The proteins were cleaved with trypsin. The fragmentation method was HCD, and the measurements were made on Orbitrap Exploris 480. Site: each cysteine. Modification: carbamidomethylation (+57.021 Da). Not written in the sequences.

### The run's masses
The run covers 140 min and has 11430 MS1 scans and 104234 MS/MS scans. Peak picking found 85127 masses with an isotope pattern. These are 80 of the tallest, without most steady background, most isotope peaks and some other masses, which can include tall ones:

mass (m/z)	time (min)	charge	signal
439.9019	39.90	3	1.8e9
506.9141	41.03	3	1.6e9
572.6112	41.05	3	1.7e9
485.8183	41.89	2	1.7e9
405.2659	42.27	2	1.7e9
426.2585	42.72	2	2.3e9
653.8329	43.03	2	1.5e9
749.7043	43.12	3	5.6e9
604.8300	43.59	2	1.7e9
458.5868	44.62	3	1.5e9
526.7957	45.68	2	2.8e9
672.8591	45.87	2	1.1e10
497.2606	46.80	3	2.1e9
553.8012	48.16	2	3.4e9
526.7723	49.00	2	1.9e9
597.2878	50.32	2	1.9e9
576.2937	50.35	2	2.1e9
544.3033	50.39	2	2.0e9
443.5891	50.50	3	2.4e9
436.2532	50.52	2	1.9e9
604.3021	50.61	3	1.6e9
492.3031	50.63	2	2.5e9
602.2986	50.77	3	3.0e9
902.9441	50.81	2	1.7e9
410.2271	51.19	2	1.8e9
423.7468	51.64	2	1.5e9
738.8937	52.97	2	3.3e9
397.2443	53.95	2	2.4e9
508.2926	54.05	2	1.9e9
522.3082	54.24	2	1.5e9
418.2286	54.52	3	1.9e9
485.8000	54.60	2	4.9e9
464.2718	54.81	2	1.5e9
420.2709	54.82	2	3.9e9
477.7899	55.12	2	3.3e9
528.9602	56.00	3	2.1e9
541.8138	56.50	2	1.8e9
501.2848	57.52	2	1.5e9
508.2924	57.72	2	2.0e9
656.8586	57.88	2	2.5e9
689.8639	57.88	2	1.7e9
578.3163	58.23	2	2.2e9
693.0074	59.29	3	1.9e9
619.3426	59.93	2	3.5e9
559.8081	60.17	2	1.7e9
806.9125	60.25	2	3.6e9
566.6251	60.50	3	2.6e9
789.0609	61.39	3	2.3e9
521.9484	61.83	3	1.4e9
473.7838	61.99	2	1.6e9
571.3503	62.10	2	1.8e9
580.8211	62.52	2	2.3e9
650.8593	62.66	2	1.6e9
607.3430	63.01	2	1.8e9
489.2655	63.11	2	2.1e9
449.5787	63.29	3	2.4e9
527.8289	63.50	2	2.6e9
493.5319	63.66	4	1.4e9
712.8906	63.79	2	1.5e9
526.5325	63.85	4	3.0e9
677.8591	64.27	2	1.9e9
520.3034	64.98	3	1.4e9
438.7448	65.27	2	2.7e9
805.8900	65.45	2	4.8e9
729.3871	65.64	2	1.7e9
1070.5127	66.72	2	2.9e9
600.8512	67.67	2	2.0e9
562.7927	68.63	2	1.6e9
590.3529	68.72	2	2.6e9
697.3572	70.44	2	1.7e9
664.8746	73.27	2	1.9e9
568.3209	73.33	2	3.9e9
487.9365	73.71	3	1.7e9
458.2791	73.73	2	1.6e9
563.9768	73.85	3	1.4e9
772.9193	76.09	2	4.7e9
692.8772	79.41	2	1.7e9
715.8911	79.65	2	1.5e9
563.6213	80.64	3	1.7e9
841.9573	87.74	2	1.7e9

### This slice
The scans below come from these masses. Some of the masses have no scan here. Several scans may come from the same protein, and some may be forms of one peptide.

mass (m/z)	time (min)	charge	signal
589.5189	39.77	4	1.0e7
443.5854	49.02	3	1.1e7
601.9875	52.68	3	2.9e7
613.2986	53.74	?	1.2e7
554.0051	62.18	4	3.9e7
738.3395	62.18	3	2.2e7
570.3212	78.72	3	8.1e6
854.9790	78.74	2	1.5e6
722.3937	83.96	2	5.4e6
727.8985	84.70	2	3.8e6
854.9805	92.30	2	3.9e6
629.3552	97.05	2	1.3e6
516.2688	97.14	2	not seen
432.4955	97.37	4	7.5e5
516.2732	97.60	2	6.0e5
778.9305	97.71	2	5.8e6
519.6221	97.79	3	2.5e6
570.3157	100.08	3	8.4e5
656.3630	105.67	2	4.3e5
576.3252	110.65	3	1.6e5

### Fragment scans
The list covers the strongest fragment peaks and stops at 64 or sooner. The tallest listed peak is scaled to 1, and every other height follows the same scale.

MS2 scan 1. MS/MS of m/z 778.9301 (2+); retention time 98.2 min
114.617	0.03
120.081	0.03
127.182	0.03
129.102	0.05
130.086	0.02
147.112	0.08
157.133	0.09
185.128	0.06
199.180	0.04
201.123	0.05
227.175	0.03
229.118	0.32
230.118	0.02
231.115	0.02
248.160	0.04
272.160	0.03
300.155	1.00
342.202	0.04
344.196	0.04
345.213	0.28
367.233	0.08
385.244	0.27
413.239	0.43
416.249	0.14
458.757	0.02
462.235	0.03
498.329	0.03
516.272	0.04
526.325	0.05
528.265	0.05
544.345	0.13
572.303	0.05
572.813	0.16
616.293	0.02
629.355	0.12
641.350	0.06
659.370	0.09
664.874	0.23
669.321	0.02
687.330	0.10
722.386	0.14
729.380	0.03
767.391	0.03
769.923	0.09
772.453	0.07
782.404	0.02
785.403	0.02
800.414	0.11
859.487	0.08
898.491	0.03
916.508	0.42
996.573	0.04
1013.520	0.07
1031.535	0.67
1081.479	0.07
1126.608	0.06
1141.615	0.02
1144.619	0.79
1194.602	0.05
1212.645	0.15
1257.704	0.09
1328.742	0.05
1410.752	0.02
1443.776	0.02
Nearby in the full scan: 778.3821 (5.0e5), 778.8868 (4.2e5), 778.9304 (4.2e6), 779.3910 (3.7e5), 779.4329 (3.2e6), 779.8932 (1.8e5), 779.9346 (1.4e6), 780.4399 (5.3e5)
Fragment ions: 147.112 y1 +K; 248.160 y2 +T; 345.213 y3 +P; 416.249 y4 +A; 544.345 y5 +K; 659.370 y6 +D; 772.453 y7 +I; 859.487 y8 +S; 916.508 y9 +G; 458.757 y9++; 1031.535 y10 +D; 516.272 y10++; 1144.619 y11 +L; 572.813 y11++; 1257.704 y12 +I; 629.355 y12++; 1328.742 y13 +A; 664.874 y13++; 1443.776 y14 +D; 722.386 y14++; 229.118 b2 +ID; 300.155 b3 +A; 413.239 b4 +I; 526.325 b5 +L; 641.350 b6 +D; 785.403 b8 +GS; 898.491 b9 +I; 1013.520 b10 +D; 1141.615 b11 +K; 1212.645 b12 +A; 1410.752 b14 +PT; 129.102 y1-H2O; 130.086 y1-NH3; 1126.608 y11-H2O; 767.391 b8-H2O; 201.123 a2; 272.160 a3; 385.244 a4; 498.329 a5; 769.923 p-H2O++; 157.133 internal-AI-CO; 185.128 internal-AI; 199.180 internal-IL-CO; 227.175 internal-IL; 342.202 internal-ILD
Sequence: IDAILDGSIDKAPTK 0.99

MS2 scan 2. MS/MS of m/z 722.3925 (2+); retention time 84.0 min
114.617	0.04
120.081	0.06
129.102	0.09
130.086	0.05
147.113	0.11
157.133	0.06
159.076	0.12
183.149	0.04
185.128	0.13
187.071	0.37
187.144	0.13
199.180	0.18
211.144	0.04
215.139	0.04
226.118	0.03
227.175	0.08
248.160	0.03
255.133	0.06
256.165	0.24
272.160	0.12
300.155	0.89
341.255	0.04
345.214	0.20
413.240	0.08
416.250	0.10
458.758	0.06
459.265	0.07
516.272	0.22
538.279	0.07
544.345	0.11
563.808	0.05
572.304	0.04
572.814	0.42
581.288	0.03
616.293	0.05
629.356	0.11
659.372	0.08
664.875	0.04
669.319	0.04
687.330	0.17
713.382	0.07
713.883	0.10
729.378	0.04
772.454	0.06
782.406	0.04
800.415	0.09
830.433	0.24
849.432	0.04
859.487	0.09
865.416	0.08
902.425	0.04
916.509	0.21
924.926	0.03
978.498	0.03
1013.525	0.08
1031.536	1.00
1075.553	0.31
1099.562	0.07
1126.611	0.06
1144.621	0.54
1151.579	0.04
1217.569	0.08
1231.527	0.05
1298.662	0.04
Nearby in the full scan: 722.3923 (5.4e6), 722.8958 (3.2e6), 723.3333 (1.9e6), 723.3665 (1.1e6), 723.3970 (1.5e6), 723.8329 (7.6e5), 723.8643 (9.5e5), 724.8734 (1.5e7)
Compared with scan 1, this peptide measures about 113.08 Da lighter. Shared peaks include scan 1's y9, y9++, y10, y10++, y11, y11++, y12++ and y13++. Shifted by that mass: that scan's b4 to 300.155 (b3 here), b5 to 413.240 (b4 here), b12 to 1099.562 (b11 here).
Fragment ions: 147.113 y1 +K; 248.160 y2 +T; 345.214 y3 +P; 416.250 y4 +A; 544.345 y5 +K; 659.372 y6 +D; 772.454 y7 +I; 859.487 y8 +S; 916.509 y9 +G; 458.758 y9++; 1031.536 y10 +D; 516.272 y10++; 1144.621 y11 +L; 572.814 y11++; 629.356 y12++ +I; 664.875 y13++ +A; 187.071 b2 +DA; 300.155 b3 +I; 413.240 b4 +L; 1099.562 b11; 129.102 y1-H2O; 130.086 y1-NH3; 1013.525 y10-H2O; 1126.611 y11-H2O; 563.808 y11-H2O++; 159.076 a2; 272.160 a3; 713.382 p-H2O++; 157.133 internal-AI-CO; 185.128 internal-AI; 199.180 internal-IL-CO; 227.175 internal-IL; 713.883 p-H2O++ isotope
Sequence: DAILDGSIDKAPTK 0.99

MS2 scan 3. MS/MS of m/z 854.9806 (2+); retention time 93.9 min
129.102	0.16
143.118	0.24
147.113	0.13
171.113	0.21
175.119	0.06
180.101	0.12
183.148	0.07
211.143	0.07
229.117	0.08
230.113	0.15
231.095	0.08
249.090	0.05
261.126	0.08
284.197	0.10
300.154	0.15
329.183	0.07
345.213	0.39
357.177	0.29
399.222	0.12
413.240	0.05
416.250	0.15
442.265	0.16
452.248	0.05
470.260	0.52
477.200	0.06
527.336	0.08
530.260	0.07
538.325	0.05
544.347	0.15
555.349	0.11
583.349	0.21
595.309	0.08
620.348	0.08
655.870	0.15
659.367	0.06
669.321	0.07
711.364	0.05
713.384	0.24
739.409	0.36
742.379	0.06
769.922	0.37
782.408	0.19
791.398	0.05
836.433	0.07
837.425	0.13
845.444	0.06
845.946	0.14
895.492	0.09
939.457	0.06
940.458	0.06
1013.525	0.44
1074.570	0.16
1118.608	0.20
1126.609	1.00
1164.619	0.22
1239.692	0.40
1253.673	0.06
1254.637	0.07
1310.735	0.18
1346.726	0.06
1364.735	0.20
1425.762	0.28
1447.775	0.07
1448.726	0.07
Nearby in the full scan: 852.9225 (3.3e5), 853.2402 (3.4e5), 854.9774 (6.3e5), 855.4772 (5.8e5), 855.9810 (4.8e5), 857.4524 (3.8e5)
Against scan 1, this peptide measures about 152.10 Da heavier. Recurring here: that scan's y1, y3, y4, y5 and y6. Moved by the same mass: that scan's b12 to 1364.735 (b14 here).
Fragment ions: 147.113 y1 +K; 345.213 y3 +PT; 416.250 y4 +A; 544.347 y5 +K; 659.367 y6 +D; 1013.525 y10; 1126.609 y11 +L; 1239.692 y12 +I; 620.348 y12++; 1310.735 y13 +A; 655.870 y13++; 1425.762 y14 +D; 713.384 y14++; 769.922 y15++ +I; 171.113 b2 +GI; 284.197 b3 +I; 399.222 b4 +D; 470.260 b5 +A; 583.349 b6 +I; 1364.735 b14; 129.102 y1-H2O; 452.248 b5-H2O; 1346.726 b14-H2O; 143.118 a2; 442.265 a5; 555.349 a6; 229.117 internal-ID; 300.154 internal-IDA; 413.240 internal-IIDA
Sequence: GIIDAILD(-h2o)GSIDKAPTK 0.55; or GIIDAILDGS(-h2o)IDKAPTK 0.25; or GIIDAILDGSID(-h2o)KAPTK 0.05
The site of the modification is ambiguous.

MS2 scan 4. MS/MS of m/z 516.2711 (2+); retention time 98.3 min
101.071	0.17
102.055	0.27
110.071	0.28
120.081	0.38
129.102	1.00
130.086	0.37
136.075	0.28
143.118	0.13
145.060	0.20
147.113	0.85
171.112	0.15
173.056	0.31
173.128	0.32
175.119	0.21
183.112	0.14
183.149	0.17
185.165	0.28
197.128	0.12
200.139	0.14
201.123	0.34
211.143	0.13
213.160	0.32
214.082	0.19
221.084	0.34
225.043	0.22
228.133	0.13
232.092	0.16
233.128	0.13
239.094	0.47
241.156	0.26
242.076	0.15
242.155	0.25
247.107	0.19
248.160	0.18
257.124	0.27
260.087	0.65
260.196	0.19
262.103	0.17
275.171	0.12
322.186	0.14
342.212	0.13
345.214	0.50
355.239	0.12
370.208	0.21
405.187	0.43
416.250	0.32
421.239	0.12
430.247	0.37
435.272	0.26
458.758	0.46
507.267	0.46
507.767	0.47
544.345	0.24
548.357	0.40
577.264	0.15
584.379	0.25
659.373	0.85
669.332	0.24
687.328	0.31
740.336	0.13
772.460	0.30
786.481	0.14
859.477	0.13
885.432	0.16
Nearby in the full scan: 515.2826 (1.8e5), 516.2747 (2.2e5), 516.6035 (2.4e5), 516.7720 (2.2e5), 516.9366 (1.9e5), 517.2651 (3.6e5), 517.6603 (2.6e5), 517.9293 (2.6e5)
Compared with scan 2, this peptide measures about 412.24 Da lighter. Shared peaks include that scan's y2, y3, y4, y5, y6, y7, y8 and y9++. Moved by the same mass: that scan's b11 to 687.328 (b7 here).
Fragment ions: 147.113 y1 +K; 248.160 y2 +T; 345.214 y3 +P; 416.250 y4 +A; 544.345 y5 +K; 659.373 y6 +D; 772.460 y7 +I; 859.477 y8 +S; 430.247 y8++; 458.758 y9++ +G; 173.056 b2 +DG; 260.087 b3 +S; 687.328 b7; 885.432 b9 +PT; 129.102 y1-H2O; 130.086 y1-NH3; 421.239 y8-H2O++; 242.076 b3-H2O; 145.060 a2; 232.092 a3; 507.267 p-H2O++; 173.128 internal-SI-CO; 183.112 internal-SI-H2O; 200.139 internal-KA; 201.123 internal-SI; 507.767 p-H2O++ isotope
Sequence: DGSIDKAPTK 0.99

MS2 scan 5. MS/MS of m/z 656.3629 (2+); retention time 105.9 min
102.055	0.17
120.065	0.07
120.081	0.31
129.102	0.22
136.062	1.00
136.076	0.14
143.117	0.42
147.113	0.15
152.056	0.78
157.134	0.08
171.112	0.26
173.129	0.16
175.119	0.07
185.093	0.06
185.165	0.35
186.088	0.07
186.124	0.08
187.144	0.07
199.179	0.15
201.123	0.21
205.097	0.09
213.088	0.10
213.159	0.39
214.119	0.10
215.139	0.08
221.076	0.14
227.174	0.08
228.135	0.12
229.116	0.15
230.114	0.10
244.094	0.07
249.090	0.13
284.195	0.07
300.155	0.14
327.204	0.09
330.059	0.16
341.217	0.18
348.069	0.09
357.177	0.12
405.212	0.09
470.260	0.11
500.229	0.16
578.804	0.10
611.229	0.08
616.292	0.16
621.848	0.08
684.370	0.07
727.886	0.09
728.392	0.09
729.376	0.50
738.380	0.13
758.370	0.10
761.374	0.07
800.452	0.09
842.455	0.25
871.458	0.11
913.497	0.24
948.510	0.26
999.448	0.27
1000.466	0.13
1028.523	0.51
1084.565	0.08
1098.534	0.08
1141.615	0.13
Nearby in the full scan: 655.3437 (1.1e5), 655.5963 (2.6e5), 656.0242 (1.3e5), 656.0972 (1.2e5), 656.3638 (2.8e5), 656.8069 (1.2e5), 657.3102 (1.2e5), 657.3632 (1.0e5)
Fragment ions: 147.113 y1 +K; 616.292 y6; 729.376 y7 +L; 842.455 y8 +I; 913.497 y9 +A; 1028.523 y10 +D; 1141.615 y11 +I; 171.112 b2 +GI; 284.195 b3 +I; 470.260 b5 +DA; 129.102 y1-H2O; 143.117 a2; 300.155 internal-IDA
Sequence: GIIDAILD(-h2o)GSIDK 0.35; or GIIDAILDGSID(-h2o)K 0.35; or GIIDAILDGS(-h2o)IDK 0.15
The site of the modification is ambiguous.

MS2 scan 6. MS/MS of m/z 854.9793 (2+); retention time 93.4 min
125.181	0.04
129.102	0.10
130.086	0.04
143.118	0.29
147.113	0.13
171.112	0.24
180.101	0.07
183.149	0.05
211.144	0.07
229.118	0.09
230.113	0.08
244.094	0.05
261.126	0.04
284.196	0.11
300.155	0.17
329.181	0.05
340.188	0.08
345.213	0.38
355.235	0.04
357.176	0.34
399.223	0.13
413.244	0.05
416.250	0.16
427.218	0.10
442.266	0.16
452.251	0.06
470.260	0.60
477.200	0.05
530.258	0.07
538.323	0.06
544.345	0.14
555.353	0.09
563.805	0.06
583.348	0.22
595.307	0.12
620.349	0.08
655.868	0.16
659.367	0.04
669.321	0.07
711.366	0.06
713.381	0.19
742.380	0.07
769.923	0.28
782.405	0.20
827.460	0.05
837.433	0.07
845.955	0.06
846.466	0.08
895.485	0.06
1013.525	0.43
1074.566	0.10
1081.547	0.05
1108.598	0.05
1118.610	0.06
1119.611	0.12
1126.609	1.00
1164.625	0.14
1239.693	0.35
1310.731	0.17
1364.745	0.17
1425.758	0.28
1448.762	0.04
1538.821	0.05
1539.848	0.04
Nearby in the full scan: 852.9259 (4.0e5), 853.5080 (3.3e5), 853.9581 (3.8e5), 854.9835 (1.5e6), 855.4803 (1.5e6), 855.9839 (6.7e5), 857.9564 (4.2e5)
Compared with scan 1, the neutral mass is about 152.10 Da heavier. The peaks in common include that scan's y1, y3, y4, y5 and y6. Moved by the same mass: that scan's b12 to 1364.745 (b14 here).
Fragment ions: 147.113 y1 +K; 345.213 y3 +PT; 416.250 y4 +A; 544.345 y5 +K; 659.367 y6 +D; 1013.525 y10; 1126.609 y11 +L; 563.805 y11++; 1239.693 y12 +I; 620.349 y12++; 1310.731 y13 +A; 655.868 y13++; 1425.758 y14 +D; 713.381 y14++; 769.923 y15++ +I; 171.112 b2 +GI; 284.196 b3 +I; 399.223 b4 +D; 470.260 b5 +A; 583.348 b6 +I; 1364.745 b14; 129.102 y1-H2O; 130.086 y1-NH3; 1108.598 y11-H2O; 452.251 b5-H2O; 143.118 a2; 442.266 a5; 555.353 a6; 846.466 p-NH3++; 229.118 internal-ID; 300.155 internal-IDA
Sequence: GIIDAILD(-h2o)GSIDKAPTK 0.55; or GIIDAILDGS(-h2o)IDKAPTK 0.25
The site of the modification is ambiguous.

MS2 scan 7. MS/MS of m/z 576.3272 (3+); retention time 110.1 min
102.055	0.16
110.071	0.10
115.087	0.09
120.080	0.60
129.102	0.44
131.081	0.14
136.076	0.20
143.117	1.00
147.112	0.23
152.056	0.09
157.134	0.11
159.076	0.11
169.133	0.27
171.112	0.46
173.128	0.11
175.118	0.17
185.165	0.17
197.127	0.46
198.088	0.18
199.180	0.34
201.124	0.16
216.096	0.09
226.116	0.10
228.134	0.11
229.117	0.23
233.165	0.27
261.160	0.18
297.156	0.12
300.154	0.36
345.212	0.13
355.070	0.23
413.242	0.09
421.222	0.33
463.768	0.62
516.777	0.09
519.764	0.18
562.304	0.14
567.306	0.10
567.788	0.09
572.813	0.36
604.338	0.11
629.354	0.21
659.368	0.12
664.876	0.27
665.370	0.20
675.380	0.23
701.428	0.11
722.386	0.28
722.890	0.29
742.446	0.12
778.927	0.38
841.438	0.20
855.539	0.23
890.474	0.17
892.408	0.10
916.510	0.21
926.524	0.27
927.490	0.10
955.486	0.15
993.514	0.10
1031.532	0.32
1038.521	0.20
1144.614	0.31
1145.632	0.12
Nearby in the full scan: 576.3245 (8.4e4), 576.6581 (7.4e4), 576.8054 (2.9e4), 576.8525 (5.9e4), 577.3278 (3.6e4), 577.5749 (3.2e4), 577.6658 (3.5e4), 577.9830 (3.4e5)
Against scan 1, this peptide measures about 170.11 Da heavier. Shared peaks include that scan's y6, y9, y10, y11, y11++, y12++, y13++ and y14++.
Fragment ions: 147.112 y1 +K; 345.212 y3 +PT; 659.368 y6 +DKA; 916.510 y9 +GSI; 1031.532 y10 +D; 1144.614 y11 +L; 572.813 y11++; 629.354 y12++ +I; 664.876 y13++ +A; 722.386 y14++ +D; 778.927 y15++ +I; 171.112 b2 +GI; 129.102 y1-H2O; 143.117 a2; 300.154 internal-IDA; 722.890 y14++ isotope
Sequence: GIIDAILDGSIDKAPTK 0.99

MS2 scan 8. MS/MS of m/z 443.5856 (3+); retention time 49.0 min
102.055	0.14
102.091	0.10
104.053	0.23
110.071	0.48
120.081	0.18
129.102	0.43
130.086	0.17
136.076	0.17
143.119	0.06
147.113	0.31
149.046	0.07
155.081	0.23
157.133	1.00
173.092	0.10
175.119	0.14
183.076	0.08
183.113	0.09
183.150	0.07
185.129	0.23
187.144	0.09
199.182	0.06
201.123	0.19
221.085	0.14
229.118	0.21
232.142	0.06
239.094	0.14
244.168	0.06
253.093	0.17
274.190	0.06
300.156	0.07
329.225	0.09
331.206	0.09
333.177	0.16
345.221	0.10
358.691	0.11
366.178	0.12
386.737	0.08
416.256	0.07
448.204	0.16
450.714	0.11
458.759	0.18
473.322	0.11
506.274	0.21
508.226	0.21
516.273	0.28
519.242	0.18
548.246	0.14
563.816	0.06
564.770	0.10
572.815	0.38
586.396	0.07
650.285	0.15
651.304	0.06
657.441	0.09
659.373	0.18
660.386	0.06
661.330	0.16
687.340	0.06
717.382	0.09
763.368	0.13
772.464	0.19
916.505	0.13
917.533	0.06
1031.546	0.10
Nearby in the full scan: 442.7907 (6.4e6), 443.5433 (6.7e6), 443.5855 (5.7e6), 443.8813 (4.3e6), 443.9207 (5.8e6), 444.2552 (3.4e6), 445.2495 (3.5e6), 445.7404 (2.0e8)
Relative to scan 2, this peptide measures about 115.04 Da lighter. Recurring here: that scan's y4, y6, y7, y9, y9++, y10, y10++ and y11++.
Fragment ions: 147.113 y1 +K; 416.256 y4 +APT; 659.373 y6 +DK; 772.464 y7 +I; 386.737 y7++; 916.505 y9 +GS; 458.759 y9++; 1031.546 y10 +D; 516.273 y10++; 572.815 y11++ +L; 185.129 b2 +AI; 129.102 y1-H2O; 130.086 y1-NH3; 563.816 y11-H2O++; 157.133 a2
Sequence: AILDGSIDKAPTK 0.99

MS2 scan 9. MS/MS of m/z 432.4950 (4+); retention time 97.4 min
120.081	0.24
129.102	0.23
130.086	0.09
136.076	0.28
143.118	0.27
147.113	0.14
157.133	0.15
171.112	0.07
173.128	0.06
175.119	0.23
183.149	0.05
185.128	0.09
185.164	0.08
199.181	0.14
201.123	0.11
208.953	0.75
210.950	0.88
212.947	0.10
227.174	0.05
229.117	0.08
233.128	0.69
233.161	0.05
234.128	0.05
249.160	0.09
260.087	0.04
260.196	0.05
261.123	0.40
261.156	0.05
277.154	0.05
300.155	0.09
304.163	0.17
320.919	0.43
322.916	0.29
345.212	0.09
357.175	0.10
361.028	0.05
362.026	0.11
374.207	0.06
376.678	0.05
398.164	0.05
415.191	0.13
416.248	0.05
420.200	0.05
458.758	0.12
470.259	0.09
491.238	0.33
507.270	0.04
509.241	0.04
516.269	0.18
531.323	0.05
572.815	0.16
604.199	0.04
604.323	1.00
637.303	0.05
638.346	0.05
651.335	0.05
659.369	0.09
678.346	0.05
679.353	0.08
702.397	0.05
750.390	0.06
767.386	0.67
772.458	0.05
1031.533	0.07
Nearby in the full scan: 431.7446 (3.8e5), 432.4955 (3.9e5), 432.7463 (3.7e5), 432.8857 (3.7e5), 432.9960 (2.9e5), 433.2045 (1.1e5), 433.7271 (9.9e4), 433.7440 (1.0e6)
Same neutral mass as scan 7, at another charge, but 13 min earlier. The peaks in common include that scan's b2, y1, y3, y6, y10 and y11++.
Fragment ions: 147.113 y1 +K; 345.212 y3 +PT; 416.248 y4 +A; 659.369 y6 +DK; 772.458 y7 +I; 458.758 y9++ +GS; 1031.533 y10 +D; 516.269 y10++; 572.815 y11++ +L; 171.112 b2 +GI; 470.259 b5 +IDA; 129.102 y1-H2O; 130.086 y1-NH3; 507.270 y10-H2O++; 143.118 a2
Sequence: GIIDAILDGSIDKAPTK 0.90

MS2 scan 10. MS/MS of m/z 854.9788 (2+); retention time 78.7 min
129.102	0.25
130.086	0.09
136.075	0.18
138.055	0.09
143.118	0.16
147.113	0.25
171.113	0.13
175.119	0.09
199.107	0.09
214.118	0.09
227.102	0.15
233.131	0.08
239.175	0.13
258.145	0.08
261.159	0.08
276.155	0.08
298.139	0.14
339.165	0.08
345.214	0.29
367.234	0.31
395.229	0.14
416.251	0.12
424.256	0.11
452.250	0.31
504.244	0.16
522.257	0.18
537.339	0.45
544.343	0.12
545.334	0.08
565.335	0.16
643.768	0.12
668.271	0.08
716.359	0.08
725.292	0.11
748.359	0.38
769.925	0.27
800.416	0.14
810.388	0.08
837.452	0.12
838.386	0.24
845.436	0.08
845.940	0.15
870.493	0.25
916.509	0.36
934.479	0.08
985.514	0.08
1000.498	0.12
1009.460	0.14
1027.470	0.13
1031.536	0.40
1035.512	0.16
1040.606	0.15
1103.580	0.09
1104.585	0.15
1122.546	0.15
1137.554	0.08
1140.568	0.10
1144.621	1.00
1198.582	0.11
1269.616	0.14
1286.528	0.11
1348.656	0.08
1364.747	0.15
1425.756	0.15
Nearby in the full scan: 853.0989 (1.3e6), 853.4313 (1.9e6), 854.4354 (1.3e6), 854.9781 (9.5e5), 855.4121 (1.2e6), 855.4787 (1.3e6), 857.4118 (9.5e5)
Against scan 9, the neutral mass is about 18.01 Da lighter. Shared peaks include scan 9's b2, y1, y3, y4 and y10. Moved by the same mass: that scan's b5 to 452.250.
Fragment ions: 147.113 y1 +K; 345.214 y3 +PT; 416.251 y4 +A; 544.343 y5 +K; 916.509 y9; 1031.536 y10 +D; 1144.621 y11 +L; 1425.756 y14 +D(-h2o)AI; 769.925 y15++ +I; 171.113 b2 +GI; 452.250 b5 +ID(-h2o)A; 565.335 b6 +I; 1364.747 b14; 129.102 y1-H2O; 130.086 y1-NH3; 143.118 a2; 424.256 a5; 537.339 a6; 258.145 internal-GSI; 395.229 internal-IID(-h2o)A
Sequence: GIID(-h2o)AILDGSIDKAPTK 0.85

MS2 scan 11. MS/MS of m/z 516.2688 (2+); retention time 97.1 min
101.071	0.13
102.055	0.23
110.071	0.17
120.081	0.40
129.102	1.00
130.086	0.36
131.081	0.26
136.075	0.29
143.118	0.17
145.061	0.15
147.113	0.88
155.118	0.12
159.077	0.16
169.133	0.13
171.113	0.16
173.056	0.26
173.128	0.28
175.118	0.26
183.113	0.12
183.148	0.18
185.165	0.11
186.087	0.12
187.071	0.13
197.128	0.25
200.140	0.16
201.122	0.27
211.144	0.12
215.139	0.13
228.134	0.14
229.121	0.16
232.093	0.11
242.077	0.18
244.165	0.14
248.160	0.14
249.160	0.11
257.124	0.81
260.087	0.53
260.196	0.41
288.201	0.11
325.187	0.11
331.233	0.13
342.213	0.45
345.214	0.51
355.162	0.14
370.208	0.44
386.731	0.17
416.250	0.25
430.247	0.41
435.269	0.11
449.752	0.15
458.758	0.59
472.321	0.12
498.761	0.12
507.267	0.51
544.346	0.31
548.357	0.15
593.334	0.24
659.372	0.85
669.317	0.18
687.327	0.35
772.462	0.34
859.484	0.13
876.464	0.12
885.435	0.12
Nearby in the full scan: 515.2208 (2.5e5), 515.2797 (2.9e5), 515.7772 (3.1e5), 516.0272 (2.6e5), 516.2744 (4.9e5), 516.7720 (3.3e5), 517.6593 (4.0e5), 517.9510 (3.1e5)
Same precursor as scan 4. Recurring here: scan 4's y3, y4, y5, y6, y7, y8, y8++ and y9++.
Fragment ions: 147.113 y1 +K; 248.160 y2 +T; 345.214 y3 +P; 416.250 y4 +A; 544.346 y5 +K; 659.372 y6 +D; 772.462 y7 +I; 386.731 y7++; 859.484 y8 +S; 430.247 y8++; 458.758 y9++ +G; 173.056 b2 +DG; 260.087 b3 +S; 687.327 b7; 885.435 b9 +PT; 129.102 y1-H2O; 130.086 y1-NH3; 449.752 y9-H2O++; 242.077 b3-H2O; 355.162 b4-H2O; 669.317 b7-H2O; 145.061 a2; 232.093 a3; 507.267 p-H2O++; 173.128 internal-SI-CO; 183.113 internal-SI-H2O; 200.140 internal-KA; 201.122 internal-SI
Sequence: DGSIDKAPTK 0.99

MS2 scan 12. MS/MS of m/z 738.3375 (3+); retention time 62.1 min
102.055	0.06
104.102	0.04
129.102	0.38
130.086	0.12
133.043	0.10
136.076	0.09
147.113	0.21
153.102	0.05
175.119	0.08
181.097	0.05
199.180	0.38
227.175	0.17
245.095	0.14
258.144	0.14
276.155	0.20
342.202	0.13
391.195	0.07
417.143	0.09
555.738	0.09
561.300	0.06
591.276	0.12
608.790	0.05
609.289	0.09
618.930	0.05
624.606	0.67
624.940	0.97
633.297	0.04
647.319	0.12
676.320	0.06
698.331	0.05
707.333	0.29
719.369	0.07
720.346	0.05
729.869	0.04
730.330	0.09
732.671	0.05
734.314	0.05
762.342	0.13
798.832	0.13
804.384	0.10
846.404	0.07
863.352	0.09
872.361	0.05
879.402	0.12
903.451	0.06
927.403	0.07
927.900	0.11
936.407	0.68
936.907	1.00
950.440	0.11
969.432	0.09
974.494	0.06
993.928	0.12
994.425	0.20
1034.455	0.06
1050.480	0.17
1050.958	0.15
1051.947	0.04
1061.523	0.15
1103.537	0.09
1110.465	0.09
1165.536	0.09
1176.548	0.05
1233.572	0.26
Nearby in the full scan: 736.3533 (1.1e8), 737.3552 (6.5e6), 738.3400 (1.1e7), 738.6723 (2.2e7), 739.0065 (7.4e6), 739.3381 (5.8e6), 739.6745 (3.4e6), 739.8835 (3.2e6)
Fragment ions: 147.113 y1 +K; 276.155 y2 +E; 591.276 y4 +WE; 719.369 y5 +K; 879.402 y6 +C; 950.440 y7 +A; 1110.465 y8 +C; 555.738 y8++; 936.407 y14++; 624.606 y14+++; 227.175 b2 +IL; 342.202 b3 +D; 974.494 b8; 1103.537 b9 +E; 969.432 b15++; 129.102 y1-H2O; 130.086 y1-NH3; 258.144 y2-H2O; 927.403 y14-H2O++; 927.900 y14-NH3++; 199.180 a2; 633.297 internal-PRDTY; 762.342 internal-PRDTYE; 102.055 immonium E; 133.043 immonium C(cam); 136.076 immonium Y; 624.940 y14+++ isotope; 936.907 y14++ isotope
Sequence: ILDPRDTYECACKWEEK 0.99

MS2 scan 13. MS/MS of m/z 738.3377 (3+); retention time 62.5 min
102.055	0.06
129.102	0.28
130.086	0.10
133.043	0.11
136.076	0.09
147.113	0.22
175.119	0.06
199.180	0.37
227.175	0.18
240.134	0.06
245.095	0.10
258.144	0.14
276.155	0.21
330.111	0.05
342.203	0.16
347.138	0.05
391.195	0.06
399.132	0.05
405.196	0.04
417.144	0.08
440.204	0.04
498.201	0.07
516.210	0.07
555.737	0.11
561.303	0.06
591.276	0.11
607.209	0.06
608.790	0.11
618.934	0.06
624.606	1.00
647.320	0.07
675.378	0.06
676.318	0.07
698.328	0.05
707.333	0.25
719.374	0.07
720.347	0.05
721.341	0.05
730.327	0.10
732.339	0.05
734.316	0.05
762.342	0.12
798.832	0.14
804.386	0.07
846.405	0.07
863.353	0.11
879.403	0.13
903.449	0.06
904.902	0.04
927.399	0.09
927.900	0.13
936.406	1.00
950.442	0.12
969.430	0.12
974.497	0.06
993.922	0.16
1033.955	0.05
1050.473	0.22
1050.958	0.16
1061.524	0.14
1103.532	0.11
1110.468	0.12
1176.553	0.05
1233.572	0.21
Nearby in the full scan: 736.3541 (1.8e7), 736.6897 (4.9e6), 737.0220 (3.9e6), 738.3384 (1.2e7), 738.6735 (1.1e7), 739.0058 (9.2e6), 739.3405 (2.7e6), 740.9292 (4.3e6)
The same precursor as scan 12 and at about the same time. Shared peaks include that scan's y4, y5, y6, y7, y8, y8++, y14++ and y14+++.
Fragment ions: 147.113 y1 +K; 276.155 y2 +E; 405.196 y3 +E; 591.276 y4 +W; 719.374 y5 +K; 879.403 y6 +C; 440.204 y6++; 950.442 y7 +A; 1110.468 y8 +C; 555.737 y8++; 936.406 y14++; 624.606 y14+++; 993.922 y15++ +D; 1050.473 y16++ +L; 227.175 b2 +IL; 342.203 b3 +D; 974.497 b8; 1103.532 b9 +E; 904.902 b14++; 969.430 b15++ +E; 1033.955 b16++ +E; 129.102 y1-H2O; 130.086 y1-NH3; 258.144 y2-H2O; 927.399 y14-H2O++; 927.900 y14-NH3++; 199.180 a2; 732.339 p-H2O+++; 762.342 internal-PRDTYE; 102.055 immonium E; 133.043 immonium C(cam); 136.076 immonium Y
Sequence: ILDPRDTYECACKWEEK 0.99

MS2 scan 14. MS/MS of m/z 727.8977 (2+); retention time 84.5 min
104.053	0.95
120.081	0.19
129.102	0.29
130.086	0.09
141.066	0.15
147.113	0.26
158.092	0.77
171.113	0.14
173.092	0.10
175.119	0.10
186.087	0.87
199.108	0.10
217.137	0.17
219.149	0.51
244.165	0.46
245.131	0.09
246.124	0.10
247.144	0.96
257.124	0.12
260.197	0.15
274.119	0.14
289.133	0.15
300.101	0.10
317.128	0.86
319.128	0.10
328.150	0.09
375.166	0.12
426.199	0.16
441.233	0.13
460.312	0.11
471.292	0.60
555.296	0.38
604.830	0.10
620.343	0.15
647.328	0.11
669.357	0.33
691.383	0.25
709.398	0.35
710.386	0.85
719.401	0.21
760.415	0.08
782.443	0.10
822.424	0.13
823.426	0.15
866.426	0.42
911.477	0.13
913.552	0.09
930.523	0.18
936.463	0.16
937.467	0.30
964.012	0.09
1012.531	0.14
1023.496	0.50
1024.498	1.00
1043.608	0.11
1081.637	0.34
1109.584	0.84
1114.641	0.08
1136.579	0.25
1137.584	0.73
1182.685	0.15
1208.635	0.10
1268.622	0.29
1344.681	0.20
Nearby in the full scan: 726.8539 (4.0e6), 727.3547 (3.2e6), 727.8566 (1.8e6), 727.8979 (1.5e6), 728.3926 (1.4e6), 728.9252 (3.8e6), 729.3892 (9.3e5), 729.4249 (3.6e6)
Fragment ions: 147.113 y1 +K; 244.165 y2 +P; 669.357 y6; 782.443 y7 +L; 911.477 y8 +E; 1012.531 y9 +T; 1109.584 y10 +P; 555.296 y10++; 604.830 y11++ +V; 247.144 b2 +FV; 129.102 y1-H2O; 130.086 y1-NH3; 441.233 y4-NH3; 219.149 a2; 328.150 internal-PTE; 426.199 internal-PNVD; 120.081 immonium F
Sequence: FVVPTELPNVDPK 0.99

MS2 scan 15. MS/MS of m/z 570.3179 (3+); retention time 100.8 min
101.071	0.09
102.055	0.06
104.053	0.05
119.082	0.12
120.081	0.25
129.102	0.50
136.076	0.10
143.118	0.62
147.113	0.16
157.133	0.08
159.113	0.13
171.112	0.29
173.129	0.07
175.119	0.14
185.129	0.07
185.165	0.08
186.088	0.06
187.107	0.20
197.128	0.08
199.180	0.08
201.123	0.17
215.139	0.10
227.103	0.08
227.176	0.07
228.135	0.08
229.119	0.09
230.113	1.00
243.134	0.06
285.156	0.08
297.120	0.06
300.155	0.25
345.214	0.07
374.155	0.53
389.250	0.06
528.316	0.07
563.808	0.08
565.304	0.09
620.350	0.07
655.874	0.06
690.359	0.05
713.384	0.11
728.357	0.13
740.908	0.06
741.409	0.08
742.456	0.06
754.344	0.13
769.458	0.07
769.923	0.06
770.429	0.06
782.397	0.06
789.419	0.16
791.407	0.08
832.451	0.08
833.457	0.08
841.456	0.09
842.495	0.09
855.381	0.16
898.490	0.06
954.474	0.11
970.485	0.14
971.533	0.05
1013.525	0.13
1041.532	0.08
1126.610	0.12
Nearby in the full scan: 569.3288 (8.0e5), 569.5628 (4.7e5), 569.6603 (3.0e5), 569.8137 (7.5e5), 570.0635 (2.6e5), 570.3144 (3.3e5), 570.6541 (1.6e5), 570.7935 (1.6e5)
Fragment ions: 147.113 y1 +K; 345.214 y3 +PT; 898.490 y9; 1013.525 y10 +D; 1126.610 y11 +L; 563.808 y11++; 620.350 y12++ +I; 655.874 y13++ +A; 713.384 y14++ +D; 769.923 y15++ +I; 171.112 b2 +GI; 129.102 y1-H2O; 143.118 a2; 300.155 internal-IDA; 770.429 y15++ isotope
Sequence: GIIDAILDGSID(-h2o)KAPTK 0.45; or GIIDAILDGS(-h2o)IDKAPTK 0.25; or GIIDAILD(-h2o)GSIDKAPTK 0.15
The site of the modification is ambiguous.

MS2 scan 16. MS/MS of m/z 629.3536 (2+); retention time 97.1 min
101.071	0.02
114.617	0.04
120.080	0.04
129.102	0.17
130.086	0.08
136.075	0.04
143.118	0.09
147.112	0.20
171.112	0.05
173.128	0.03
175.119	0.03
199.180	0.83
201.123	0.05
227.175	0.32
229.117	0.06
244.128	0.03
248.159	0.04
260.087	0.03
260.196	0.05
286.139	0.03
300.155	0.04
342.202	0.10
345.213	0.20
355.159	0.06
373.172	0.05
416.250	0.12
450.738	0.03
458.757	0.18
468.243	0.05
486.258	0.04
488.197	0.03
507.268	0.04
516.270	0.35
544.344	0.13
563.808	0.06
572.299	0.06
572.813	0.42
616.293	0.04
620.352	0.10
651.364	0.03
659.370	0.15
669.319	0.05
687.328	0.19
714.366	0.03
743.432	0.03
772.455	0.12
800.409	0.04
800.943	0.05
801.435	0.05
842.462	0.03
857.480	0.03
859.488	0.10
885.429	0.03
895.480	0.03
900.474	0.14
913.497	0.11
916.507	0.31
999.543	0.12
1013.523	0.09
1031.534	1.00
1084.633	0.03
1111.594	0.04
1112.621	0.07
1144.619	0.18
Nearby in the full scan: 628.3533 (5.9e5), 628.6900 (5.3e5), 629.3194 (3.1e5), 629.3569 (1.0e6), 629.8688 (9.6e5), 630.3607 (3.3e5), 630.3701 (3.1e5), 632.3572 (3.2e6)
Against scan 8, the neutral mass is about 71.04 Da lighter. Shared peaks include scan 8's y4, y6, y7, y9, y9++, y10, y10++ and y11++.
Fragment ions: 147.112 y1 +K; 248.159 y2 +T; 345.213 y3 +P; 416.250 y4 +A; 544.344 y5 +K; 659.370 y6 +D; 772.455 y7 +I; 859.488 y8 +S; 916.507 y9 +G; 458.757 y9++; 1031.534 y10 +D; 516.270 y10++; 1144.619 y11 +L; 572.813 y11++; 227.175 b2 +IL; 342.202 b3 +D; 486.258 b5 +GS; 714.366 b7 +ID; 842.462 b8 +K; 913.497 b9 +A; 1111.594 b11 +PT; 129.102 y1-H2O; 130.086 y1-NH3; 1013.523 y10-H2O; 507.268 y10-H2O++; 563.808 y11-H2O++; 468.243 b5-H2O; 895.480 b9-H2O; 199.180 a2; 620.352 p-H2O++; 173.128 internal-SI-CO; 201.123 internal-SI; 229.117 internal-LD; 244.128 internal-DK; 260.087 internal-DGS; 286.139 internal-LDG; 373.172 internal-LDGS
Sequence: ILDGSIDKAPTK 0.99

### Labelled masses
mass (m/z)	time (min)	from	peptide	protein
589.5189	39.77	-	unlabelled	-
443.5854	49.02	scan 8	AILDGSIDKAPTK	pckA
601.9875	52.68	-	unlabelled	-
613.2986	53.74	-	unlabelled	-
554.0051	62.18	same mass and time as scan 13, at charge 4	ILDPRDTYECACKWEEK	pckA
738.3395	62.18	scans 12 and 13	ILDPRDTYECACKWEEK	pckA
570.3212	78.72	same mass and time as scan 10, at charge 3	GIID(-h2o)AILDGSIDKAPTK	pckA
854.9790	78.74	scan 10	GIID(-h2o)AILDGSIDKAPTK	pckA
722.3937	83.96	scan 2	DAILDGSIDKAPTK	pckA
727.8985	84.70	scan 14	FVVPTELPNVDPK	pckA
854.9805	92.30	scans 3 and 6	GIIDAILD(-h2o)GSIDKAPTK (site uncertain)	pckA
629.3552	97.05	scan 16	ILDGSIDKAPTK	pckA
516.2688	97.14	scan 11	DGSIDKAPTK	pckA
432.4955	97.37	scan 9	GIIDAILDGSIDKAPTK	pckA
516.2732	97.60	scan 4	DGSIDKAPTK	pckA
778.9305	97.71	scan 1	IDAILDGSIDKAPTK	pckA
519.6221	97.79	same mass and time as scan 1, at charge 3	IDAILDGSIDKAPTK	pckA
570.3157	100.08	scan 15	GIIDAILDGSID(-h2o)KAPTK (site uncertain)	pckA
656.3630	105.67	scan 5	GIIDAILD(-h2o)GSIDK (site uncertain)	pckA
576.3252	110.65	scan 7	GIIDAILDGSIDKAPTK	pckA

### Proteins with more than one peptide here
- Scans 1, 2, 3, 4, 5, 6, 7, 8, 9, 10, 11, 12, 13, 14, 15 and 16: 9 peptides of Phosphoenolpyruvate carboxykinase (ATP) (pckA, A0A6N2V4I3, Bacteroides intestinalis). These scans cover residues 452-468 and 475-504 of its 535 residues.